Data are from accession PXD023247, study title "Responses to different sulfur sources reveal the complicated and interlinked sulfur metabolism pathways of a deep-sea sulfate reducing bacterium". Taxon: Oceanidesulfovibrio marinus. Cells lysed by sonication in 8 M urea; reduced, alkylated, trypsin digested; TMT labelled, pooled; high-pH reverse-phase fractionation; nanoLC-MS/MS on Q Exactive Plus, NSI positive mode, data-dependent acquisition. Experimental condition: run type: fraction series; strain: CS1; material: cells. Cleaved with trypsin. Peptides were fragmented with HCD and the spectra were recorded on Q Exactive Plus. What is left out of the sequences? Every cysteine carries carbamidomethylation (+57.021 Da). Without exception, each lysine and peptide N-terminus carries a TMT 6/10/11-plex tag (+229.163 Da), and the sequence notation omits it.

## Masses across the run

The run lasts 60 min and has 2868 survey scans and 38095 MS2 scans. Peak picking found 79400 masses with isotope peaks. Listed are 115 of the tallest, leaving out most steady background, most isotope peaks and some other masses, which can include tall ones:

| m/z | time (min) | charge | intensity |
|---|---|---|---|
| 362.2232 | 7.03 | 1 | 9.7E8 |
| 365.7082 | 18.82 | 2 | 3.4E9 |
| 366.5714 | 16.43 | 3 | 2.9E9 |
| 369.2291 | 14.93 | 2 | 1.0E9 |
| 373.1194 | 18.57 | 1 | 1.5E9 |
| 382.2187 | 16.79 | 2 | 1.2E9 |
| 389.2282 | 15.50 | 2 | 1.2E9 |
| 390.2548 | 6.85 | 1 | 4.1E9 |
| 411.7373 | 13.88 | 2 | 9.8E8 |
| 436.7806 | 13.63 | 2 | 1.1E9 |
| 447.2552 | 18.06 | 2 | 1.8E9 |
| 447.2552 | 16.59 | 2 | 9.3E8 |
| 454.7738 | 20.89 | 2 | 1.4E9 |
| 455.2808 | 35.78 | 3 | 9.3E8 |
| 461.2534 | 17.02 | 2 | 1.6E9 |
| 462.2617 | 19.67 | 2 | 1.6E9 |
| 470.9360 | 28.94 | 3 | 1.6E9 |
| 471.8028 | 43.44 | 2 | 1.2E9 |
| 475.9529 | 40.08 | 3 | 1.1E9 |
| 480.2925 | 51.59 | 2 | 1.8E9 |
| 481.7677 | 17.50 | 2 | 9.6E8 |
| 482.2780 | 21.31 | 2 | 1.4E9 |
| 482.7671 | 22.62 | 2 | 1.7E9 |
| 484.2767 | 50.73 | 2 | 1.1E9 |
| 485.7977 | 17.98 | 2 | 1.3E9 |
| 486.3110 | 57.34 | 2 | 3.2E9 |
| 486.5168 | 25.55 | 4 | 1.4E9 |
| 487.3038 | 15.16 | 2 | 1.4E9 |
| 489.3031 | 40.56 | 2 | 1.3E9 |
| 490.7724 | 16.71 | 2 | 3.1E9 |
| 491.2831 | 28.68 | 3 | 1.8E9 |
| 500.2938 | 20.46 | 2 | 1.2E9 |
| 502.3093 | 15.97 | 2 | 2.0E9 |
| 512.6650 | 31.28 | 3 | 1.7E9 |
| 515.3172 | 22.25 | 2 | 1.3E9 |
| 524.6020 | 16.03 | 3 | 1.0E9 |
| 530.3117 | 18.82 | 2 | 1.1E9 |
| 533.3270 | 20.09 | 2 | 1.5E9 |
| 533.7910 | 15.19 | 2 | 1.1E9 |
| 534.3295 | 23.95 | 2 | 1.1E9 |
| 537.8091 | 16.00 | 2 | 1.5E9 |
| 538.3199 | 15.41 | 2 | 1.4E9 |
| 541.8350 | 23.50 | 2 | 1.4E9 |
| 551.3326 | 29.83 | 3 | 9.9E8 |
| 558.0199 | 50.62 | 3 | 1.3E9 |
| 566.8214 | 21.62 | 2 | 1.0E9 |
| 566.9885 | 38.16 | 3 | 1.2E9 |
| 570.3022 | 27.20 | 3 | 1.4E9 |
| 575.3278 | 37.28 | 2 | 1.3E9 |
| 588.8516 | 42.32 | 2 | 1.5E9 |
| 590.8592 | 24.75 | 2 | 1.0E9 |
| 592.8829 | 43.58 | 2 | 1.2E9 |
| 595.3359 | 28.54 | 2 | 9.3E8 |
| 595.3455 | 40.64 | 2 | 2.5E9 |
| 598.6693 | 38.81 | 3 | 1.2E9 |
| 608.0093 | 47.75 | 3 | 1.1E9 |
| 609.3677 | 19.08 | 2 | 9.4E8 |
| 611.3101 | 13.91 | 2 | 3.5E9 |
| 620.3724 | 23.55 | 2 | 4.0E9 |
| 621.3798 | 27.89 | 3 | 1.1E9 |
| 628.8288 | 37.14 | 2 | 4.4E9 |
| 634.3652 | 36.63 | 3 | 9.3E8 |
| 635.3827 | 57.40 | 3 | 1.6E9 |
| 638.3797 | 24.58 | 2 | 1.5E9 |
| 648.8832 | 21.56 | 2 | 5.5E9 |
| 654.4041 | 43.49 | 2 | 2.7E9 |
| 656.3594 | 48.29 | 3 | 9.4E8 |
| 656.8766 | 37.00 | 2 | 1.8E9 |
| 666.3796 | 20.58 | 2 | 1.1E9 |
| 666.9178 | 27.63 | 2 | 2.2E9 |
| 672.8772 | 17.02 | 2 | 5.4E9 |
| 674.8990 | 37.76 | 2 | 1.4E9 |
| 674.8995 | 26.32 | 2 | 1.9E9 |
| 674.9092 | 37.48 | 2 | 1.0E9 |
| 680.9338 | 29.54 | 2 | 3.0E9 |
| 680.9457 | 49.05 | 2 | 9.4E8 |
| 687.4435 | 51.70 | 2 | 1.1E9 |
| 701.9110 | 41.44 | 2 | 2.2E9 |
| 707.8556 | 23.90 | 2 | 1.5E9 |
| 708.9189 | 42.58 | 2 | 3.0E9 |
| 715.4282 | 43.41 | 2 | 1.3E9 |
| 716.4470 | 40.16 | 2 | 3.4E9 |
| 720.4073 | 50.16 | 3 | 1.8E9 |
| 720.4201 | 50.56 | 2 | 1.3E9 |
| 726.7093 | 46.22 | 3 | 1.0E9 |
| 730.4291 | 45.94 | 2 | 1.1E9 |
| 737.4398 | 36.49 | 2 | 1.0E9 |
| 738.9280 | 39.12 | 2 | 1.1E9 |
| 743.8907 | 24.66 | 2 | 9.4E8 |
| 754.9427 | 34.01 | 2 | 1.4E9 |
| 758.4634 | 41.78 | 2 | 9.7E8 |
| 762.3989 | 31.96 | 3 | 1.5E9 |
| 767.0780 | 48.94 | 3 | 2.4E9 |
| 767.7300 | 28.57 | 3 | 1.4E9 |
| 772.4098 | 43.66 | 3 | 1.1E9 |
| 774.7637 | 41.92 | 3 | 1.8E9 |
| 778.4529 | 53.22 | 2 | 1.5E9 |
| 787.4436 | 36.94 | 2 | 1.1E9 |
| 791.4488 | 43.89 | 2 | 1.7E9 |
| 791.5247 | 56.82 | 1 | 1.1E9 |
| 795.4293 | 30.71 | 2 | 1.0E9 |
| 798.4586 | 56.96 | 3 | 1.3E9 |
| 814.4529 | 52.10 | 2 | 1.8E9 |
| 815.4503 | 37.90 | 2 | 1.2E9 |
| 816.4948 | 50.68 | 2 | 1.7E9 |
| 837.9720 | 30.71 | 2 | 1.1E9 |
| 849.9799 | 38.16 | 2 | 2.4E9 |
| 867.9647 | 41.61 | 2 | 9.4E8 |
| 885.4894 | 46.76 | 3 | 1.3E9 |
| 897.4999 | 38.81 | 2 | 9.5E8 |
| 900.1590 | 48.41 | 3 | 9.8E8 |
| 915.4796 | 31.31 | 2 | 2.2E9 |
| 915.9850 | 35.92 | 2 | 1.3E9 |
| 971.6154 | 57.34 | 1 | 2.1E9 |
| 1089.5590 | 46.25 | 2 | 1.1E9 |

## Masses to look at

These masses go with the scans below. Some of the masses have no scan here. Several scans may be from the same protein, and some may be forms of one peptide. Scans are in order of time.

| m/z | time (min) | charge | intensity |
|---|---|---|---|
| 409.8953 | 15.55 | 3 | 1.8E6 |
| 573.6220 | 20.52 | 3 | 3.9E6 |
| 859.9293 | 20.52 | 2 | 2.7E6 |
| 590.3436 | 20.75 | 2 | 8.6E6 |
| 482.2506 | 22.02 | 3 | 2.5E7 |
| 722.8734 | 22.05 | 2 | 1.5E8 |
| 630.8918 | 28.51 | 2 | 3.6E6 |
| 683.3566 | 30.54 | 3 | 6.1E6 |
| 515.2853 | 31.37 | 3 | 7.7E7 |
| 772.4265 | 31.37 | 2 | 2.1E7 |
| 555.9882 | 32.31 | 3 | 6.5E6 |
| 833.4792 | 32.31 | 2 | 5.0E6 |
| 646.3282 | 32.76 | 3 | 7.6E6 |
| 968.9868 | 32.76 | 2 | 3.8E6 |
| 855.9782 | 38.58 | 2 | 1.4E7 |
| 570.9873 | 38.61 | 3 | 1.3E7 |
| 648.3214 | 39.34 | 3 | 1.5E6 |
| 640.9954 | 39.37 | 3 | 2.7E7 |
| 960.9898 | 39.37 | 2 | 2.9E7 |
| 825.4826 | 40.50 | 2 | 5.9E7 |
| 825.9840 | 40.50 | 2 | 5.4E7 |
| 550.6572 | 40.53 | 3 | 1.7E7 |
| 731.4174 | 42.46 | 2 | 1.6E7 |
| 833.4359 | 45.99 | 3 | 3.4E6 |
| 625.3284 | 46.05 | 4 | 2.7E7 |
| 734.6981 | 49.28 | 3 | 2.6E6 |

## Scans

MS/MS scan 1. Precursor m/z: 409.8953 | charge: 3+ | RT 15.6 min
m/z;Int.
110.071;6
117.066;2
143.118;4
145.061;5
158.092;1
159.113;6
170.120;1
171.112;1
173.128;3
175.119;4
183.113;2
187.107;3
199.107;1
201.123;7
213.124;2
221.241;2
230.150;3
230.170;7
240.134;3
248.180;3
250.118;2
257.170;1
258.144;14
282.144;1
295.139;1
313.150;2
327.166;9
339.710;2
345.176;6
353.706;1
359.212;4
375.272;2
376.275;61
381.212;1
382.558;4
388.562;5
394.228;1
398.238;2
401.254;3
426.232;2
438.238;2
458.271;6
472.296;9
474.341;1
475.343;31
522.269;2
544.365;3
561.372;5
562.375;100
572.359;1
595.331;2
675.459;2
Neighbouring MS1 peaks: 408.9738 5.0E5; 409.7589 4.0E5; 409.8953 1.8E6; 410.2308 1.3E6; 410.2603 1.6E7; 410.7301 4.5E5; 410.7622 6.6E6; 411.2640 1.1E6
Best candidate: EIPHSM[+15.9949]LR
Match confidence: fairly confident
From: Glucose-6-phosphate 1-dehydrogenase (zwf, A0A6P1ZBF2)
What each peak is: y1 175.12 | y4 522.27 | b1 359.21 | b2 472.30 | b4++ 353.71 | y1-NH3 158.09 | y4-CH4SO 458.27 | y5-CH4SO 595.33 | y7-H2O++ 426.23 | precursor-CH4SO+++ 388.56 | immonium H 110.07 | tag ion 230.17

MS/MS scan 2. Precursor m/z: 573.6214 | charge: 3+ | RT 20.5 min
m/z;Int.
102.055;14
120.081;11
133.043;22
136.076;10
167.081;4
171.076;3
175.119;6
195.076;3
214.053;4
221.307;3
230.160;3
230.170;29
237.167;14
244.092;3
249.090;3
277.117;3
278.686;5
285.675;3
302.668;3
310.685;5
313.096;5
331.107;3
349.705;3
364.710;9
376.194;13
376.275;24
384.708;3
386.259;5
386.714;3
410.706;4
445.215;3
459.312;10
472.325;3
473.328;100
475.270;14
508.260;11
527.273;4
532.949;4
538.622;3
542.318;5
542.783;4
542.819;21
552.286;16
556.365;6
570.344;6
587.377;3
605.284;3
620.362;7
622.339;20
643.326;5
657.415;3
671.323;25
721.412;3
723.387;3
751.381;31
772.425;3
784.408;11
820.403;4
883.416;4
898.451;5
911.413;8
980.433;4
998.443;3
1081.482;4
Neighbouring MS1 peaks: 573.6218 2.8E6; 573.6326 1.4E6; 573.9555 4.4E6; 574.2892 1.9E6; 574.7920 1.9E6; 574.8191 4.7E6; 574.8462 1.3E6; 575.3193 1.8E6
Best candidate: SGTFECSTM[+15.9949]PK
Match confidence: confident
From: Glucose-6-phosphate 1-dehydrogenase (zwf, A0A6P1ZBF2)
What each peak is: y1 376.28 | y2 473.33 | y2++ 237.17 | y3 620.36 | y3++ 310.69 | y4 721.41 | b3 475.27 | b4 622.34 | b5 751.38 | b6 911.41 | b7 998.44 | y3-CH4SO 556.37 | y3-CH4SO++ 278.69 | y4-CH4SO 657.42 | b7-H2O 980.43 | b8-H2O 1081.48 | a5 723.39 | a6 883.42 | precursor-CH4SO+++ 552.29 | int(TM[+15.9949]) 249.09 | int(FE) 277.12 | immonium E 102.06 | immonium F 120.08 | immonium C(cam) 133.04 | tag ion 230.17

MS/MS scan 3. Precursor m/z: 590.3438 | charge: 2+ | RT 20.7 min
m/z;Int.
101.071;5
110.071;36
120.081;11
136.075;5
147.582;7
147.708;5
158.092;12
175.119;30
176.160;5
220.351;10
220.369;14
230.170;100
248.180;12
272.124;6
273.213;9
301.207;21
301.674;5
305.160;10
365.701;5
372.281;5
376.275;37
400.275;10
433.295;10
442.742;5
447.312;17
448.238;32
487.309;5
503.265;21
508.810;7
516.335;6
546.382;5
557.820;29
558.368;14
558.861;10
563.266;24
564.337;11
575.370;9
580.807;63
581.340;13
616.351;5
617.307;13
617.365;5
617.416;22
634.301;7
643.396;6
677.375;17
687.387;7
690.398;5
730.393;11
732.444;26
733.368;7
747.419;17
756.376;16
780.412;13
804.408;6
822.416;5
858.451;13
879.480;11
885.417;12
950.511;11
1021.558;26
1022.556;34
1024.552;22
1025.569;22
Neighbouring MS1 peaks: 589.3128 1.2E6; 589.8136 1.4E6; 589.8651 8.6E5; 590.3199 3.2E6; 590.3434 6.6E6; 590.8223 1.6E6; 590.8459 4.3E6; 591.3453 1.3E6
Best candidate: AVSEMGK
Match confidence: confident
From: Homocysteine biosynthesis enzyme sulfur-incorporation domain-containing protein (DQK91_03270, A0A6P1ZK58)
What each peak is: y1 376.28 | y2 433.30 | y3 564.34 | y5 780.41 | y6 879.48 | b1 301.21 | b2 400.28 | b3 487.31 | b4 616.35 | b6 804.41 | a1 273.21 | a2 372.28 | precursor-H2O++ 581.34 | tag ion 230.17

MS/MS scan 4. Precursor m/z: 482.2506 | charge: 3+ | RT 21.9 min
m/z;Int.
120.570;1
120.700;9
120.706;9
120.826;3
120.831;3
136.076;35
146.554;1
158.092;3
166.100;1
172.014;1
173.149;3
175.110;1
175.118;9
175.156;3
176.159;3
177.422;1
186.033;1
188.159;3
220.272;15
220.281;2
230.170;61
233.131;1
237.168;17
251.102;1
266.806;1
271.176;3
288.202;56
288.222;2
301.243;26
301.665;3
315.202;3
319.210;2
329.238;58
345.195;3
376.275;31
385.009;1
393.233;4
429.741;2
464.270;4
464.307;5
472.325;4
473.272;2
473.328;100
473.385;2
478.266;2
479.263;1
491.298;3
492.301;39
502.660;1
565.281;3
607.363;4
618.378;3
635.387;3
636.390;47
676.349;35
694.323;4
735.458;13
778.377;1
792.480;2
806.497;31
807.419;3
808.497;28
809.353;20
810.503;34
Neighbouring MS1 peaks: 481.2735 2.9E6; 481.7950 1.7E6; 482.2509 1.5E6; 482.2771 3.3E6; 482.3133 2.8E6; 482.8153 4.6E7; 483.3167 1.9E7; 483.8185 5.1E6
Best candidate: DYGEDYPK
Match confidence: confident
From: Homocysteine biosynthesis enzyme sulfur-incorporation domain-containing protein (DQK91_03270, A0A6P1ZK58)
What each peak is: y1 376.28 | y2 473.33 | y2++ 237.17 | y3 636.39 | b1 345.20 | b3 565.28 | b4 694.32 | b5 809.35 | y3-H2O 618.38 | immonium Y 136.08 | tag ion 230.17

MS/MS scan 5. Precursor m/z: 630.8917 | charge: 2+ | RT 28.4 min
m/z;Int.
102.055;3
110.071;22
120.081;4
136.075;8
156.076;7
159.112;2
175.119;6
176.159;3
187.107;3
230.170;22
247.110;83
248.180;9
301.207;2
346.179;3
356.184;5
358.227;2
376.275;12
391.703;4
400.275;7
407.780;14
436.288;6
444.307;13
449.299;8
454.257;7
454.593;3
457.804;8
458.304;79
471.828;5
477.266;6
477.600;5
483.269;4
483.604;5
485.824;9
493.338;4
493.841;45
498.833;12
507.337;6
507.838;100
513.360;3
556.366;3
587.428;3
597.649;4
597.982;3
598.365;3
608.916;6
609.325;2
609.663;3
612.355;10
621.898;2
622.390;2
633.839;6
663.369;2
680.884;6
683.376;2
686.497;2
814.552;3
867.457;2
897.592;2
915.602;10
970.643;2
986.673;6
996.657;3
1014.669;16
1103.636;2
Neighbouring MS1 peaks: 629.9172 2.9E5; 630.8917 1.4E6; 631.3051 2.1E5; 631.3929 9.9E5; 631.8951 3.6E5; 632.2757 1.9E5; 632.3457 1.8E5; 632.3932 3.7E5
Best candidate: KVQTVPM
Match confidence: confident
From: Homocysteine biosynthesis enzyme sulfur-incorporation domain-containing protein (DQK91_03270, A0A6P1ZK58)
What each peak is: y2 247.11 | y3 346.18 | b1 587.43 | b2 686.50 | b3 814.55 | b4 915.60 | b4++ 458.30 | b5 1014.67 | b5++ 507.84 | b6++ 556.37 | b4-H2O 897.59 | b4-H2O++ 449.30 | b5-H2O 996.66 | b5-H2O++ 498.83 | a5 986.67 | tag ion 230.17

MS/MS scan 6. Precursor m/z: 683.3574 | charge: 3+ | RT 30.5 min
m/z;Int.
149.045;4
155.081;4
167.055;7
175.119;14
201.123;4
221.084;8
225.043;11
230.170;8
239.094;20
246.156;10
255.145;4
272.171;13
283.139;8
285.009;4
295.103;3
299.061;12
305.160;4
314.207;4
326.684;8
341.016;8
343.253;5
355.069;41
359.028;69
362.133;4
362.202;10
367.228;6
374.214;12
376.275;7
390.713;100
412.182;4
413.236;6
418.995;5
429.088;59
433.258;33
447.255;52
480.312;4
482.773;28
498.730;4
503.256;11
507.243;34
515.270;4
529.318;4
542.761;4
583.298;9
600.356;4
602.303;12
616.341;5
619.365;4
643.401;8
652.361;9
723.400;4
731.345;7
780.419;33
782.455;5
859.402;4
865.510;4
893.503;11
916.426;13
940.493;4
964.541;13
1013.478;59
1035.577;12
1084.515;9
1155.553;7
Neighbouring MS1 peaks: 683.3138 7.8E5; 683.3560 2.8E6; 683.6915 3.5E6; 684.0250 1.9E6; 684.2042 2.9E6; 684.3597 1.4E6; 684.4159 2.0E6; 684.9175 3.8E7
Best candidate: HLGDAGLAAPGQESGWPR
Match confidence: confident
From: Glucose-6-phosphate 1-dehydrogenase (zwf, A0A6P1ZBF2)
What each peak is: y1 175.12 | y2 272.17 | y4 515.27 | y5 602.30 | y6 731.35 | y7 859.40 | y8 916.43 | y9 1013.48 | y9++ 507.24 | y10 1084.52 | y10++ 542.76 | y11 1155.55 | b1 367.23 | b2 480.31 | b4 652.36 | b4++ 326.68 | b5 723.40 | b5++ 362.20 | b6 780.42 | b6++ 390.71 | b7 893.50 | b7++ 447.26 | b8 964.54 | b8++ 482.77 | b9 1035.58 | y2-NH3 255.15 | y9-NH3++ 498.73 | a7 865.51 | int(PG) 155.08 | int(PGQ) 283.14 | int(PGQE) 412.18 | tag ion 230.17

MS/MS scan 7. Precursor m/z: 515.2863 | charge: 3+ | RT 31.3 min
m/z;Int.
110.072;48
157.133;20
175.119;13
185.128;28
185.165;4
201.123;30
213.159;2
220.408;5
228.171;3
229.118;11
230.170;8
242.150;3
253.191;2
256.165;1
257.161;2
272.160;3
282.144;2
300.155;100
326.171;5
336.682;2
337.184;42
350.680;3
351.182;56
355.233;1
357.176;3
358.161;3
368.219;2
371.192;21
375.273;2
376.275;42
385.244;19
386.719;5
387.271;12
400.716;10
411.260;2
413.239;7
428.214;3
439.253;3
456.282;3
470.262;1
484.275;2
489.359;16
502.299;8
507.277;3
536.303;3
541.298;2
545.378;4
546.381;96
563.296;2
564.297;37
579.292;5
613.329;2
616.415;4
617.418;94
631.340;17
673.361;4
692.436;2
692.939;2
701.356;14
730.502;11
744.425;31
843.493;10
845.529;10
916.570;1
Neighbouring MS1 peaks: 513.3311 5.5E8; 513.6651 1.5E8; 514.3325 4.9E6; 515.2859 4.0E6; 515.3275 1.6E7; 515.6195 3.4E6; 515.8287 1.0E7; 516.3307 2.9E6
Best candidate: YGGGHVIEDLVR
Match confidence: confident
From: Homocysteine biosynthesis enzyme sulfur-incorporation domain-containing protein (DQK91_03270, A0A6P1ZK58)
What each peak is: y1 175.12 | y3 387.27 | y4 502.30 | y5 631.34 | y6 744.43 | y7 843.49 | b3 507.28 | b4 564.30 | b5 701.36 | b5++ 351.18 | b6++ 400.72 | b9++ 579.29 | y2-NH3 257.16 | y5-H2O 613.33 | a4 536.30 | a5 673.36 | int(IED) 358.16 | immonium H 110.07 | tag ion 230.17

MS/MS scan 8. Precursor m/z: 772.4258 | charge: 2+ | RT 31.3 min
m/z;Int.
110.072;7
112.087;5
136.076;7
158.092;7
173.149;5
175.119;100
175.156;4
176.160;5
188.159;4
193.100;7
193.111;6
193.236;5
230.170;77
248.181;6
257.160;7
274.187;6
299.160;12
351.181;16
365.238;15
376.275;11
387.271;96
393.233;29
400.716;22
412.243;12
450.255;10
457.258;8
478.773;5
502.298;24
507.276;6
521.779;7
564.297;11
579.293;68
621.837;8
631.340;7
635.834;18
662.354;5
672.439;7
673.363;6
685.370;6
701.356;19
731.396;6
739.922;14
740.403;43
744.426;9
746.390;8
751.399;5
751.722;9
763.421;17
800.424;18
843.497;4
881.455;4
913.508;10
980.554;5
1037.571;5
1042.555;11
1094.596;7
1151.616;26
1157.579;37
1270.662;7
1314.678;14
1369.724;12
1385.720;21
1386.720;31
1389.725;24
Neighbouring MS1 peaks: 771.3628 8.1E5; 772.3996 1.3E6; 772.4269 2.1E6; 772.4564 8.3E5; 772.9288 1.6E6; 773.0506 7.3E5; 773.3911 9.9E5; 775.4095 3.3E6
Same neutral mass as scan 7, in a different charge state and at about the same time. Shared peaks include that scan's b6++, b9++, y1, y3, y4, y5, y6 and y7.
Best candidate: YGGGHVIEDLVR
Match confidence: confident
From: Homocysteine biosynthesis enzyme sulfur-incorporation domain-containing protein (DQK91_03270, A0A6P1ZK58)
What each peak is: y1 175.12 | y2 274.19 | y3 387.27 | y4 502.30 | y5 631.34 | y6 744.43 | y7 843.50 | y8 980.55 | y9 1037.57 | y10 1094.60 | y11 1151.62 | b1 393.23 | b2 450.26 | b3 507.28 | b4 564.30 | b5 701.36 | b6 800.42 | b6++ 400.72 | b7 913.51 | b7++ 457.26 | b8 1042.56 | b8++ 521.78 | b9 1157.58 | b9++ 579.29 | b10 1270.66 | b10++ 635.83 | b11 1369.72 | b11++ 685.37 | y1-NH3 158.09 | y2-NH3 257.16 | a1 365.24 | a5 673.36 | precursor-H2O++ 763.42 | immonium H 110.07 | immonium R-NH3 112.09 | immonium Y 136.08 | tag ion 230.17

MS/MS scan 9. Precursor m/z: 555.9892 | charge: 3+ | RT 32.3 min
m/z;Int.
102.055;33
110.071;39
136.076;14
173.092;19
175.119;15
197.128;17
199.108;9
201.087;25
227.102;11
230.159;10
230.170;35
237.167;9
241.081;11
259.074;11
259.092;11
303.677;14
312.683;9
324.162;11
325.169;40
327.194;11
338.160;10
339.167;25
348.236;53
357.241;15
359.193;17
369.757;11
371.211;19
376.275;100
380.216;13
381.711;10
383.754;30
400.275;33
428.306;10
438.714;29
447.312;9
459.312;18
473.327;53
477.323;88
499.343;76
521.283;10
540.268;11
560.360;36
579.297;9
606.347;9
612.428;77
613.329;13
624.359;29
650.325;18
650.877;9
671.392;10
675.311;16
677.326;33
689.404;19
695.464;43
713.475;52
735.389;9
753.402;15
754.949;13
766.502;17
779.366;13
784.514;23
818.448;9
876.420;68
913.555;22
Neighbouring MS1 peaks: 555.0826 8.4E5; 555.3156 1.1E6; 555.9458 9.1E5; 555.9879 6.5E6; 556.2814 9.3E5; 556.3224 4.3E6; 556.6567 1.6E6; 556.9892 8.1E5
Best candidate: AVVLTAEEM[+15.9949]TK
Match confidence: confident
From: Homocysteine biosynthesis enzyme sulfur-incorporation domain-containing protein (DQK91_03270, A0A6P1ZK58)
What each peak is: y1 376.28 | y2 477.32 | y3 624.36 | y3++ 312.68 | y4 753.40 | b2 400.28 | b3 499.34 | b4 612.43 | b5 713.48 | b6 784.51 | b7 913.56 | y2-H2O 459.31 | y2-H2O++ 230.16 | y3-CH4SO 560.36 | y3-H2O 606.35 | y3-H2O++ 303.68 | y4-CH4SO 689.40 | y4-H2O 735.39 | y5-CH4SO 818.45 | b5-H2O 695.46 | b6-H2O 766.50 | int(TA) 173.09 | int(AE) 201.09 | int(EE-H2O) 241.08 | int(EE) 259.09 | immonium E 102.06 | tag ion 230.17

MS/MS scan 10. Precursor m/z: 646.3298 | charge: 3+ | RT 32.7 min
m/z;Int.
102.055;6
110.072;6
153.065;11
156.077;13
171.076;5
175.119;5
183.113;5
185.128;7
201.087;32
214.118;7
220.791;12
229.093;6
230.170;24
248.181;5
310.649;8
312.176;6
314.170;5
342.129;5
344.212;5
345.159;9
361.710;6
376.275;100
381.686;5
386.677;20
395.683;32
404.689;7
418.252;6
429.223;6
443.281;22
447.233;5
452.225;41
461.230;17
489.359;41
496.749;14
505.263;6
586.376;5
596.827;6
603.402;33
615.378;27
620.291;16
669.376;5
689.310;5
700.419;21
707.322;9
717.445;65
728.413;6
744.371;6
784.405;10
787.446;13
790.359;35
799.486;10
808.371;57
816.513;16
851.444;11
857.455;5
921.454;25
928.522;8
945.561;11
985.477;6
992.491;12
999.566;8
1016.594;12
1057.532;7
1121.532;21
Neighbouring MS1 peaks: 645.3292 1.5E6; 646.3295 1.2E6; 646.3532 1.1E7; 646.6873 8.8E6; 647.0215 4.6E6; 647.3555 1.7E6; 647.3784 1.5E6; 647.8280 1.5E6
Best candidate: NVPEDSNTPTFAM[+15.9949]LR
Match confidence: fairly confident
From: Glucose-6-phosphate 1-dehydrogenase (zwf, A0A6P1ZBF2)
What each peak is: y1 175.12 | y7 851.44 | b1 344.21 | b2 443.28 | b4 669.38 | b5 784.41 | b7 985.48 | y7-CH4SO 787.45 | immonium E 102.06 | tag ion 230.17
Apparently also in the isolation window: GAM[+15.9949]DSTIAEVNNLK/3 at m/z 646.35, with y1 376.28 | y2 489.36 | b3 505.26 | y3 603.40 | b4 620.29 | b5 707.32 | y4 717.45 | b6 808.37 | y5 816.51 | b7 921.45 | y6 945.56 | b8 992.49 | y7 1016.59 | b9 1121.53

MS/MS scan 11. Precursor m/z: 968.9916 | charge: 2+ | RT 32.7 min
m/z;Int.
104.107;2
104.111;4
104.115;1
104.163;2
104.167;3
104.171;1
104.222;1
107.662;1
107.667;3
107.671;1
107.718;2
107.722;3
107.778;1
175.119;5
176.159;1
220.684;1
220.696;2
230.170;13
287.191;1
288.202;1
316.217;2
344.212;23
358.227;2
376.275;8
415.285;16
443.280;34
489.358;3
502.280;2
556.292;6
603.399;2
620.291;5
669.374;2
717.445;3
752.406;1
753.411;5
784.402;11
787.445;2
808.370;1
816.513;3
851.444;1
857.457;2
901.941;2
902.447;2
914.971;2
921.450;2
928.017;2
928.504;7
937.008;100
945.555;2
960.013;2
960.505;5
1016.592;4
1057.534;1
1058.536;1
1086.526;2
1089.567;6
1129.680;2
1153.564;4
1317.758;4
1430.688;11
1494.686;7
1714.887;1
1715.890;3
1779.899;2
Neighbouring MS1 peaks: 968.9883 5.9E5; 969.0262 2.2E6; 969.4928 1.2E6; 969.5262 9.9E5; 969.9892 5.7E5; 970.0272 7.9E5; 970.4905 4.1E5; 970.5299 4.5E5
The same neutral mass as scan 10, in a different charge state and at about the same time. The peaks in common include scan 10's b1, b2, b4, b5, y1 and y7.
Best candidate: NVPEDSNTPTFAM[+15.9949]LR
Match confidence: confident
From: Glucose-6-phosphate 1-dehydrogenase (zwf, A0A6P1ZBF2)
What each peak is: y1 175.12 | y2 288.20 | y7 851.44 | y10 1153.56 | y13 1494.69 | b1 344.21 | b2 443.28 | b4 669.37 | b5 784.40 | b8 1086.53 | y7-CH4SO 787.45 | y10-CH4SO 1089.57 | y13-CH4SO 1430.69 | a1 316.22 | a2 415.29 | a8 1058.54 | tag ion 230.17
Apparently also in the isolation window: GAM[+15.9949]DSTIAEVNNLK/2 at m/z 969.03, with b2 358.23 | y1 376.28 | y2 489.36 | y3 603.40 | b4 620.29 | y4 717.45 | b6 808.37 | y5 816.51 | b7 921.45 | y6 945.56 | y7 1016.59 | y8 1129.68 | y10 1317.76

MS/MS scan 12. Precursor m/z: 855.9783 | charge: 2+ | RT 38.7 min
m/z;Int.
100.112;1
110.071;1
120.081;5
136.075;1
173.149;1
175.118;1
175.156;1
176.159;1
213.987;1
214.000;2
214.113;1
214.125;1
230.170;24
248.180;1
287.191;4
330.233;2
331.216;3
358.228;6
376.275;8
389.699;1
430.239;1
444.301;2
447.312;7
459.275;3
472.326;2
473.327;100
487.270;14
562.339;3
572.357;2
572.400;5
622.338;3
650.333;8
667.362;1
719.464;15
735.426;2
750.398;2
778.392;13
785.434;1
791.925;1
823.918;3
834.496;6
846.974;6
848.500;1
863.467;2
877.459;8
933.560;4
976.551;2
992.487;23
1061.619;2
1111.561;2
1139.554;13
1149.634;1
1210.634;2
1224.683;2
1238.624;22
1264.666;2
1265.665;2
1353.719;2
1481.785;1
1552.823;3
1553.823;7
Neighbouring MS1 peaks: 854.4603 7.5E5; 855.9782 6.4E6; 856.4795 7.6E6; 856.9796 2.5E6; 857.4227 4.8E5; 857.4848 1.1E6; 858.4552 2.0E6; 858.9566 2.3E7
Best candidate: GAEYQVDFVPK
Match confidence: confident
From: P-II family nitrogen regulator (DQK91_05085, A0A6P1ZKB1)
What each peak is: y1 376.28 | y2 473.33 | y3 572.40 | y4 719.46 | y5 834.50 | y6 933.56 | y7 1061.62 | y8 1224.68 | y9 1353.72 | b1 287.19 | b2 358.23 | b3 487.27 | b4 650.33 | b5 778.39 | b6 877.46 | b7 992.49 | b8 1139.55 | b9 1238.62 | a2 330.23 | a3 459.28 | a4 622.34 | a5 750.40 | a8 1111.56 | a9 1210.63 | precursor-H2O++ 846.97 | immonium F 120.08 | immonium Y 136.08 | tag ion 230.17
Apparently also in the isolation window: TLQYLSVDDAK/2 at m/z 855.99, with b2 444.30 | y2 447.31 | y3 562.34 | b3 572.36 | b4 735.43 | b5 848.50 | y6 863.47 | y7 976.55 | b8 1149.63 | b9 1264.67

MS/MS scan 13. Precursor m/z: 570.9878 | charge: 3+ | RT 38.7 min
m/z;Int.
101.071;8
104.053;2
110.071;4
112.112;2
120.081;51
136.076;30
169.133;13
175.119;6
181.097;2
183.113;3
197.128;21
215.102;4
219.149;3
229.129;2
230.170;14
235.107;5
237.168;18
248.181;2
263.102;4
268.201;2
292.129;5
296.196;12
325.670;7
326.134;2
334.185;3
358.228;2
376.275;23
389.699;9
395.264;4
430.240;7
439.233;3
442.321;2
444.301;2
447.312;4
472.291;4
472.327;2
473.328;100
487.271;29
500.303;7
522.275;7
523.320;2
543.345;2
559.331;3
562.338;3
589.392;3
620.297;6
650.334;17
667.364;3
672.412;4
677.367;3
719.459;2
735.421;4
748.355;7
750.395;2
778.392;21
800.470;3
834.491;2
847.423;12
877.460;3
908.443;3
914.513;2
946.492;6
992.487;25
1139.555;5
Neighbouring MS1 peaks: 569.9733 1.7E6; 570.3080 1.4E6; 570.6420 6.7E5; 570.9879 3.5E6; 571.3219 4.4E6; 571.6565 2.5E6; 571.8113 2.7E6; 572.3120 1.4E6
The same neutral mass as scan 12, at another charge and at about the same time. Recurring here: scan 12's b5, b6, b7, b8, y1, y2, y4 and y5.
Best candidate: GAEYQVDFVPK
Match confidence: confident
From: P-II family nitrogen regulator (DQK91_05085, A0A6P1ZKB1)
What each peak is: y1 376.28 | y2 473.33 | y2++ 237.17 | y4 719.46 | y5 834.49 | y9++ 677.37 | b2 358.23 | b3 487.27 | b4 650.33 | b5 778.39 | b6 877.46 | b7 992.49 | b8 1139.56 | a5 750.40 | int(VP-CO) 169.13 | int(VP) 197.13 | int(VD) 215.10 | int(DF-CO) 235.11 | int(DF) 263.10 | int(YQ) 292.13 | immonium Q 101.07 | immonium F 120.08 | immonium Y 136.08 | tag ion 230.17

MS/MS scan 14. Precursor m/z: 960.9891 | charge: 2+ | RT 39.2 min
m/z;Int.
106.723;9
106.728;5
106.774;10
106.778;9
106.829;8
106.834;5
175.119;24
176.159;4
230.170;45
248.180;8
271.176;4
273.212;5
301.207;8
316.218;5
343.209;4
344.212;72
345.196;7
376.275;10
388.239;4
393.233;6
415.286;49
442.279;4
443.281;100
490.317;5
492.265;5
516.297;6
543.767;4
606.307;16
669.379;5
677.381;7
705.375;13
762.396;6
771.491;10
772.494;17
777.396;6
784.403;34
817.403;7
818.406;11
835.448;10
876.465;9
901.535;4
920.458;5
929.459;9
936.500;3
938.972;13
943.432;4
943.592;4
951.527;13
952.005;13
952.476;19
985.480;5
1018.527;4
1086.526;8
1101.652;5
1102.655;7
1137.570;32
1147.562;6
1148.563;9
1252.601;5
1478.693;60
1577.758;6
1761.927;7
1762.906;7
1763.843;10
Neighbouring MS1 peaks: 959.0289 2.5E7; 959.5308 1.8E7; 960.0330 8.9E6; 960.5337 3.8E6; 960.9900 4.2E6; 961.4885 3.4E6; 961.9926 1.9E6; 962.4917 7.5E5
Relative to scan 10, the neutral mass is about 16.00 Da lighter. Shared peaks include scan 10's b1, b2, b4, b5, b7 and y1. Shifted by that mass: scan 10's y7 to 835.45.
Best candidate: NVPEDSNTPTFAMLR
Match confidence: confident
From: Glucose-6-phosphate 1-dehydrogenase (zwf, A0A6P1ZBF2)
What each peak is: y1 175.12 | y7 835.45 | y8 936.50 | y10 1137.57 | y11 1252.60 | y13 1478.69 | y14 1577.76 | b1 344.21 | b2 443.28 | b4 669.38 | b5 784.40 | b7 985.48 | b8 1086.53 | y2-NH3 271.18 | a1 316.22 | a2 415.29 | precursor-NH3++ 952.48 | tag ion 230.17

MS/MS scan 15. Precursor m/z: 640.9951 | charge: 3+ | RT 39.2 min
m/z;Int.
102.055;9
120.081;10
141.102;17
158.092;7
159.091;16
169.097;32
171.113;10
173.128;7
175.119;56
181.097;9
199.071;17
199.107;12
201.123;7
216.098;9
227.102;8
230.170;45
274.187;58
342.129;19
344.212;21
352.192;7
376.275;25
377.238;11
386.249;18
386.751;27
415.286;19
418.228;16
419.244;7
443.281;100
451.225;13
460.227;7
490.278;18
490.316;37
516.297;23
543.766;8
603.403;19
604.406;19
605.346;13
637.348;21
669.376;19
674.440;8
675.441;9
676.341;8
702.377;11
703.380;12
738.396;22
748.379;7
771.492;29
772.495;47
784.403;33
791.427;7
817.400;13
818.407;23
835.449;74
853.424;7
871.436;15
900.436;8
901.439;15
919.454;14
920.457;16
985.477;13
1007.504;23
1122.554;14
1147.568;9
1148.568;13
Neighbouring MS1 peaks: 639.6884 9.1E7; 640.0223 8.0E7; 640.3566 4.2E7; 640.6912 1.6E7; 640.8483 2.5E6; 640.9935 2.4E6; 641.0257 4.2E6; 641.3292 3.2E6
Same neutral mass as scan 14, in a different charge state and at about the same time. The peaks in common include scan 14's b1, b2, b4, b5, b7, y1 and y7.
Best candidate: NVPEDSNTPTFAMLR
Match confidence: confident
From: Glucose-6-phosphate 1-dehydrogenase (zwf, A0A6P1ZBF2)
What each peak is: y1 175.12 | y3 419.24 | y4 490.28 | y5 637.35 | y6 738.40 | y7 835.45 | y7++ 418.23 | b1 344.21 | b2 443.28 | b4 669.38 | b5 784.40 | b6 871.44 | b7 985.48 | y1-NH3 158.09 | b6-H2O 853.42 | a2 415.29 | int(PED) 342.13 | immonium E 102.06 | immonium F 120.08 | tag ion 230.17
Apparently also in the isolation window: ASGAWDTVEPALNK/3 at m/z 639.69, with y1 376.28 | y2 490.32 | b4 516.30 | y3 603.40 | y4 674.44 | b5 702.38 | y5 771.49 | b6 817.40

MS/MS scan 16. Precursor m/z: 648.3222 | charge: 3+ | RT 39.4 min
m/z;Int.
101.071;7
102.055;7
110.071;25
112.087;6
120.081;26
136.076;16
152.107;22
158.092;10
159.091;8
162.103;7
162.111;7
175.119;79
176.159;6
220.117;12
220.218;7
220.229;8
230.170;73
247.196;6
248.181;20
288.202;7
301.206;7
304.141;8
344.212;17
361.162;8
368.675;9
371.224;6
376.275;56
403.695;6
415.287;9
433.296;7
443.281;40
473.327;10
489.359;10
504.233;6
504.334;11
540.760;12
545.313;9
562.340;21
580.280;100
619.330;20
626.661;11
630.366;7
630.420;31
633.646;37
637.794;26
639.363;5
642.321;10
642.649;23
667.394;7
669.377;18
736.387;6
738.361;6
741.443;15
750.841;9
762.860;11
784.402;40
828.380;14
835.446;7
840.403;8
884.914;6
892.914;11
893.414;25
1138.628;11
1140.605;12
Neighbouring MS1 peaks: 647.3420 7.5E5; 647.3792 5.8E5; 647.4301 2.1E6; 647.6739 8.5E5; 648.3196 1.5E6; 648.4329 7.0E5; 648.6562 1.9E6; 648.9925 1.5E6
Best candidate: no confident match

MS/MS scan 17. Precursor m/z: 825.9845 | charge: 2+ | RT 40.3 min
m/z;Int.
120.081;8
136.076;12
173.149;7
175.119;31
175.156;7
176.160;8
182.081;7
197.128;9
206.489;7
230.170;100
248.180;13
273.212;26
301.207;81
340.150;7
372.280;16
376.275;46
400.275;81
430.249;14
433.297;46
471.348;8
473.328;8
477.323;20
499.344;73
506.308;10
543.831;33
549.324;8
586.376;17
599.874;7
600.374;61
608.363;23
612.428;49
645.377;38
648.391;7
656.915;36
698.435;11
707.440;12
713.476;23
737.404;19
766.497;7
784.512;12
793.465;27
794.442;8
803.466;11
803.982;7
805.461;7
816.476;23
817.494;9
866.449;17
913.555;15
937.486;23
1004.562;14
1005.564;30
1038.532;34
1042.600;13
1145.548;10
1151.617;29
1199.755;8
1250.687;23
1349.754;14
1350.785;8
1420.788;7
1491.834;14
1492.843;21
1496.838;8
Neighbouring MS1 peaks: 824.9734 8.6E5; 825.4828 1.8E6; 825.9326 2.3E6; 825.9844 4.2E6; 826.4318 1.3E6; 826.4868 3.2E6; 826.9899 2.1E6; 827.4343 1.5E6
Best candidate: AVVLTAEEMTK isolated at M+1
Match confidence: confident
From: Homocysteine biosynthesis enzyme sulfur-incorporation domain-containing protein (DQK91_03270, A0A6P1ZK58)
What each peak is: y1 376.28 | y2 477.32 | y3 608.36 | y4 737.40 | y5 866.45 | y6 937.49 | y7 1038.53 | y8 1151.62 | y9 1250.69 | y10 1349.75 | b1 301.21 | b2 400.28 | b3 499.34 | b4 612.43 | b5 713.48 | b6 784.51 | b7 913.56 | b8 1042.60 | b6-H2O 766.50 | a1 273.21 | a2 372.28 | a3 471.35 | precursor-H2O++ 816.48 | tag ion 230.17

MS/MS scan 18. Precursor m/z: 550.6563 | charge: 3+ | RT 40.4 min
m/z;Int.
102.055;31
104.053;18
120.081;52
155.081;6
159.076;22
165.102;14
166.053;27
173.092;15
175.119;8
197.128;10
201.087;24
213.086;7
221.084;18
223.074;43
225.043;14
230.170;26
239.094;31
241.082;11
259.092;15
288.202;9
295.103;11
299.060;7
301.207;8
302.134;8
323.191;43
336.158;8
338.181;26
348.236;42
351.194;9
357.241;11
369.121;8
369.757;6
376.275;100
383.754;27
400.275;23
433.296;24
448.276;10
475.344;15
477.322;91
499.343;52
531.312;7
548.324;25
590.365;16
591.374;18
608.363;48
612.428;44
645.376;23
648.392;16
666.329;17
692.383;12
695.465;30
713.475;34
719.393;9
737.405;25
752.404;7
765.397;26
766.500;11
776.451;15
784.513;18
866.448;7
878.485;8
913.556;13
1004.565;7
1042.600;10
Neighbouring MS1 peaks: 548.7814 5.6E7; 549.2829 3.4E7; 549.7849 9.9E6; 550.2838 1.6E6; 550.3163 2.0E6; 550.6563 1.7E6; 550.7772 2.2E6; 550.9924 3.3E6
Relative to scan 9, this peptide measures about 16.00 Da lighter. Recurring here: scan 9's b2, b3, b4, b5, b6, b7, y1 and y2. Moved by the same mass: scan 9's y3 to 608.36, y4 to 737.41.
Best candidate: AVVLTAEEMTK
Match confidence: confident
From: Homocysteine biosynthesis enzyme sulfur-incorporation domain-containing protein (DQK91_03270, A0A6P1ZK58)
What each peak is: y1 376.28 | y2 477.32 | y3 608.36 | y4 737.41 | y5 866.45 | b1 301.21 | b2 400.28 | b3 499.34 | b4 612.43 | b5 713.48 | b6 784.51 | b7 913.56 | b8 1042.60 | y4-H2O 719.39 | b5-H2O 695.47 | b6-H2O 766.50 | int(TAE) 302.13 | immonium E 102.06 | immonium M 104.05 | tag ion 230.17

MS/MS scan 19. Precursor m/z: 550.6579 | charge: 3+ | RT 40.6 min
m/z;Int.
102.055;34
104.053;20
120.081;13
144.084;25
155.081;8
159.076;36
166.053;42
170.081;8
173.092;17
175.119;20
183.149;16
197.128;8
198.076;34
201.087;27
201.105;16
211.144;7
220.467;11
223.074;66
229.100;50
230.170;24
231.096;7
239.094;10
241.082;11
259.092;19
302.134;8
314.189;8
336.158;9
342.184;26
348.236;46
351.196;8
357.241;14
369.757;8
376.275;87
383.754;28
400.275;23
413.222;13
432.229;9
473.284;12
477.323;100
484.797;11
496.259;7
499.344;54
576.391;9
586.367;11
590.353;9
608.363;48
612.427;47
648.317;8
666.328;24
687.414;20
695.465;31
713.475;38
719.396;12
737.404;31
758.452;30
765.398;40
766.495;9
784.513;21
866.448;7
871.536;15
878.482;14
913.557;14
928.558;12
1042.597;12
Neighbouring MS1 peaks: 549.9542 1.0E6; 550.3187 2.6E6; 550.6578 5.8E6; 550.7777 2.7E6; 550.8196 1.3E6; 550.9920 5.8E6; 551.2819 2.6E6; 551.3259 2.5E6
The same precursor as scan 18 and at about the same time. Recurring here: that scan's b6, b7, b8, y1, y2, y3, y4 and y5.
Best candidate: AVVLTAEEMTK
Match confidence: confident
From: Homocysteine biosynthesis enzyme sulfur-incorporation domain-containing protein (DQK91_03270, A0A6P1ZK58)
What each peak is: y1 376.28 | y2 477.32 | y3 608.36 | y4 737.40 | y5 866.45 | b2 400.28 | b3 499.34 | b4 612.43 | b5 713.48 | b6 784.51 | b7 913.56 | b8 1042.60 | y3-H2O 590.35 | y4-H2O 719.40 | b5-H2O 695.47 | b6-H2O 766.50 | int(TAE) 302.13 | immonium E 102.06 | immonium M 104.05 | tag ion 230.17

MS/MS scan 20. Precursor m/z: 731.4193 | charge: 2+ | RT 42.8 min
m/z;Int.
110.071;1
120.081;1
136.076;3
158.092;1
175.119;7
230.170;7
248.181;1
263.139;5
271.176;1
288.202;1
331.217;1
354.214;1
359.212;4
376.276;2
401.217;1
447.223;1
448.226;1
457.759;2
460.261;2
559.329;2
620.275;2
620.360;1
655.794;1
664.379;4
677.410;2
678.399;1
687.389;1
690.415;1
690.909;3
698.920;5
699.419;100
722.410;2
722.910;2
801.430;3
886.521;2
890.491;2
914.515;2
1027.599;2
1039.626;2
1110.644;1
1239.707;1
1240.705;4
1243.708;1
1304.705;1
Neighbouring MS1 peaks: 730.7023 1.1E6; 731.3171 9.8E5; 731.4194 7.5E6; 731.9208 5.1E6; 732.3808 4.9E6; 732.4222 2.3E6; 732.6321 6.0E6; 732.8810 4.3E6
Best candidate: ETVQNILM[+15.9949]LR
Match confidence: confident
From: Glucose-6-phosphate 1-dehydrogenase (zwf, A0A6P1ZBF2)
What each peak is: y1 175.12 | y2 288.20 | b1 359.21 | b2 460.26 | b3 559.33 | b4 687.39 | b5 801.43 | b6 914.52 | b7 1027.60 | y1-NH3 158.09 | y2-NH3 271.18 | y9-CH4SO 1039.63 | a1 331.22 | a6 886.52 | precursor-CH4SO++ 699.42 | precursor-H2O++ 722.41 | precursor-NH3++ 722.91 | tag ion 230.17

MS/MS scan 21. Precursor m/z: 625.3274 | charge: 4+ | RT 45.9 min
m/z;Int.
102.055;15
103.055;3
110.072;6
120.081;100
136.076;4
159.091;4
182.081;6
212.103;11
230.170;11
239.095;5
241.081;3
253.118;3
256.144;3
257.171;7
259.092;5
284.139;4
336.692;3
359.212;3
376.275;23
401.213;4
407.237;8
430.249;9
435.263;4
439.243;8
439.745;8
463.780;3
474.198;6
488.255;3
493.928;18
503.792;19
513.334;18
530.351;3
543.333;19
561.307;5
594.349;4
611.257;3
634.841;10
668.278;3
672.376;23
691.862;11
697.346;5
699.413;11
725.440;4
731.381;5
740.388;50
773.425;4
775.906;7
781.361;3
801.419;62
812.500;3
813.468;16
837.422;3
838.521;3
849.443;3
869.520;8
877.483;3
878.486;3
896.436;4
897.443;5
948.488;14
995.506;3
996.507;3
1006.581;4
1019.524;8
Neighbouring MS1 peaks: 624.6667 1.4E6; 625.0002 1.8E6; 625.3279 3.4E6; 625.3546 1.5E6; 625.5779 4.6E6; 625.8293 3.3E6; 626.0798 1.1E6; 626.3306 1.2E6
Best candidate: EALEEFAPNFDHGLWHK
Match confidence: confident
From: Glucose-6-phosphate 1-dehydrogenase (zwf, A0A6P1ZBF2)
What each peak is: y1 376.28 | y2 513.33 | y2++ 257.17 | y3 699.41 | y4 812.50 | y5 869.52 | y5++ 435.26 | y6 1006.58 | y6++ 503.79 | y7++ 561.31 | y8++ 634.84 | y9++ 691.86 | y10++ 740.39 | y10+++ 493.93 | y11++ 775.91 | y12++ 849.44 | b1 359.21 | b2 430.25 | b3 543.33 | b4 672.38 | b5 801.42 | b6 948.49 | b7 1019.52 | y10-H2O++ 731.38 | a5 773.43 | int(PN) 212.10 | int(EE-H2O) 241.08 | int(EE) 259.09 | int(PNFD) 474.20 | int(PNFDH) 611.26 | int(PNFDHG) 668.28 | immonium E 102.06 | immonium H 110.07 | immonium F 120.08 | immonium W 159.09 | tag ion 230.17

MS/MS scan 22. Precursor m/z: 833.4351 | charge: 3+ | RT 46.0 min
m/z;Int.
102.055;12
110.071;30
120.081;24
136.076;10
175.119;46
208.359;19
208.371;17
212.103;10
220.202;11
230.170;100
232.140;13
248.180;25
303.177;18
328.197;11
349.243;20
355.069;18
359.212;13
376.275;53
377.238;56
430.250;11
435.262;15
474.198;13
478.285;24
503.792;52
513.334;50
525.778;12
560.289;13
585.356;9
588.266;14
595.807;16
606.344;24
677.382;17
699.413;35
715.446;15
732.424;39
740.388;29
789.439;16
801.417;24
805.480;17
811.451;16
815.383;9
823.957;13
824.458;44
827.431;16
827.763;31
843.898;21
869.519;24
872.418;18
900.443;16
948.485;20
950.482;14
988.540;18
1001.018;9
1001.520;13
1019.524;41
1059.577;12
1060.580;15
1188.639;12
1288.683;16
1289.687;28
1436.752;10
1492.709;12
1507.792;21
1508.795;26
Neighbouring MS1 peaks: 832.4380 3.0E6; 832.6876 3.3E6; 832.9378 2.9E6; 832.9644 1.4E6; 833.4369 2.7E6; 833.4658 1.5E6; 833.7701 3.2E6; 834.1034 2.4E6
Same neutral mass as scan 21, at another charge and at about the same time. Recurring here: scan 21's b7, y1, y2, y3, y5, y5++, y6++ and y10++.
Best candidate: EALEEFAPNFDHGLWHK
Match confidence: confident
From: Glucose-6-phosphate 1-dehydrogenase (zwf, A0A6P1ZBF2)
What each peak is: y1 376.28 | y2 513.33 | y3 699.41 | y5 869.52 | y5++ 435.26 | y6++ 503.79 | y10++ 740.39 | b1 359.21 | b2 430.25 | b5 801.42 | b6 948.49 | b7 1019.52 | b11 1492.71 | b12++ 815.38 | b13++ 843.90 | b14++ 900.44 | b7-H2O 1001.52 | precursor-H2O+++ 827.43 | precursor-NH3+++ 827.76 | int(PNFD) 474.20 | immonium E 102.06 | immonium H 110.07 | immonium F 120.08 | tag ion 230.17

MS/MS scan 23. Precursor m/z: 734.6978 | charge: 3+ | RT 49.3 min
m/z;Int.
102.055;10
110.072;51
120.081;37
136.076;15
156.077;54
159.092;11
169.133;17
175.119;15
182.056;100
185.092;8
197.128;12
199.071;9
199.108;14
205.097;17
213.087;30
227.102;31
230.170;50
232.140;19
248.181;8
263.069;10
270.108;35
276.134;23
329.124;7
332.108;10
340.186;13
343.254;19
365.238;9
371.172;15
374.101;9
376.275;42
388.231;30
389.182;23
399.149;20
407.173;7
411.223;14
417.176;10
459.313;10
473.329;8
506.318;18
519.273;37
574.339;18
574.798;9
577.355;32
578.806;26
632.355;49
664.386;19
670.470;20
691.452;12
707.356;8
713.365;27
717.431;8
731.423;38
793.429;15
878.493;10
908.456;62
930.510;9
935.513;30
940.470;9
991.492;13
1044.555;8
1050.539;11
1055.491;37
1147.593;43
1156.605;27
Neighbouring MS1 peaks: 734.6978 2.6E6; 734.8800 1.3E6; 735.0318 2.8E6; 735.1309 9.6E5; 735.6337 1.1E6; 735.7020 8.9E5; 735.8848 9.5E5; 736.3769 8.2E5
Best candidate: LYASEDM[+15.9949]PDGFVIMGVGR
Match confidence: confident
From: Glucose-6-phosphate 1-dehydrogenase (zwf, A0A6P1ZBF2)
What each peak is: y1 175.12 | y2 232.14 | y4 388.23 | y5 519.27 | y6 632.36 | y7 731.42 | y8 878.49 | y9 935.51 | y10 1050.54 | y11 1147.59 | b1 343.25 | b2 506.32 | b3 577.36 | b4 664.39 | b5 793.43 | b6 908.46 | b7 1055.49 | b7-CH4SO 991.49 | precursor-CH4SO+++ 713.37 | int(PDG) 270.11 | int(SED) 332.11 | int(PDGF) 417.18 | immonium E 102.06 | immonium F 120.08 | immonium Y 136.08 | tag ion 230.17

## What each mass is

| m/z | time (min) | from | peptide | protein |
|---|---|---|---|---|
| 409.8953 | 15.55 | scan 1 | EIPHSM[+15.9949]LR | zwf |
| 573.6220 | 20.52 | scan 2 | SGTFECSTM[+15.9949]PK | zwf |
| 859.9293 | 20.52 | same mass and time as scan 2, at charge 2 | SGTFECSTM[+15.9949]PK | zwf |
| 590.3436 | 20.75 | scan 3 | AVSEMGK | Homocysteine biosynthesis enzyme sulfur-incorporation domain-containing protein (A0A6P1ZK58) |
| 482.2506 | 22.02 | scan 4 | DYGEDYPK | Homocysteine biosynthesis enzyme sulfur-incorporation domain-containing protein (A0A6P1ZK58) |
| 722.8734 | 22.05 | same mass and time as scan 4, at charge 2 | DYGEDYPK | Homocysteine biosynthesis enzyme sulfur-incorporation domain-containing protein (A0A6P1ZK58) |
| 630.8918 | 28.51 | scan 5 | KVQTVPM | Homocysteine biosynthesis enzyme sulfur-incorporation domain-containing protein (A0A6P1ZK58) |
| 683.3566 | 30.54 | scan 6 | HLGDAGLAAPGQESGWPR | zwf |
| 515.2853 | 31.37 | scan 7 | YGGGHVIEDLVR | Homocysteine biosynthesis enzyme sulfur-incorporation domain-containing protein (A0A6P1ZK58) |
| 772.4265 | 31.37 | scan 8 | YGGGHVIEDLVR | Homocysteine biosynthesis enzyme sulfur-incorporation domain-containing protein (A0A6P1ZK58) |
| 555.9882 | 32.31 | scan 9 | AVVLTAEEM[+15.9949]TK | Homocysteine biosynthesis enzyme sulfur-incorporation domain-containing protein (A0A6P1ZK58) |
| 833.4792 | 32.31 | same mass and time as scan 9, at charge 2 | AVVLTAEEM[+15.9949]TK | Homocysteine biosynthesis enzyme sulfur-incorporation domain-containing protein (A0A6P1ZK58) |
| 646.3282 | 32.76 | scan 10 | NVPEDSNTPTFAM[+15.9949]LR | zwf |
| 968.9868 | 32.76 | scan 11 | NVPEDSNTPTFAM[+15.9949]LR | zwf |
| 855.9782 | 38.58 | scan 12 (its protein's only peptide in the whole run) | GAEYQVDFVPK | P-II family nitrogen regulator (A0A6P1ZKB1) (rests on one peptide) |
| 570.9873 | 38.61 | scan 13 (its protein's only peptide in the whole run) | GAEYQVDFVPK | P-II family nitrogen regulator (A0A6P1ZKB1) (rests on one peptide) |
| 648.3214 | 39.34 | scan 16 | not assigned | - |
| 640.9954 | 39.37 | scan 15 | NVPEDSNTPTFAMLR | zwf |
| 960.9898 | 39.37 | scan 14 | NVPEDSNTPTFAMLR | zwf |
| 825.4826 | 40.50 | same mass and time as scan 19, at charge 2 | AVVLTAEEMTK | Homocysteine biosynthesis enzyme sulfur-incorporation domain-containing protein (A0A6P1ZK58) |
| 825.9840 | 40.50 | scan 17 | AVVLTAEEMTK isolated at M+1 | Homocysteine biosynthesis enzyme sulfur-incorporation domain-containing protein (A0A6P1ZK58) |
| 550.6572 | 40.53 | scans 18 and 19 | AVVLTAEEMTK | Homocysteine biosynthesis enzyme sulfur-incorporation domain-containing protein (A0A6P1ZK58) |
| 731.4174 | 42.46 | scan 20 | ETVQNILM[+15.9949]LR | zwf |
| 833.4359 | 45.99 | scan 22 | EALEEFAPNFDHGLWHK | zwf |
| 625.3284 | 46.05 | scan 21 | EALEEFAPNFDHGLWHK | zwf |
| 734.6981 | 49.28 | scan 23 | LYASEDM[+15.9949]PDGFVIMGVGR | zwf |

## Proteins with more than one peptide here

- Scans 1, 2, 6, 10, 11, 14, 15, 20, 21, 22 and 23: 7 peptides of Glucose-6-phosphate 1-dehydrogenase (zwf, A0A6P1ZBF2). These scans cover residues 16-26, 53-70, 84-100, 159-176, 216-225, 340-354 and 388-395 of its 527 residues.
- Scans 3, 4, 5, 7, 8, 9, 17, 18 and 19: 5 peptides of Homocysteine biosynthesis enzyme sulfur-incorporation domain-containing protein (DQK91_03270, A0A6P1ZK58). These scans cover residues 35-52, 130-141, 330-337 and 362-368 of its 402 residues.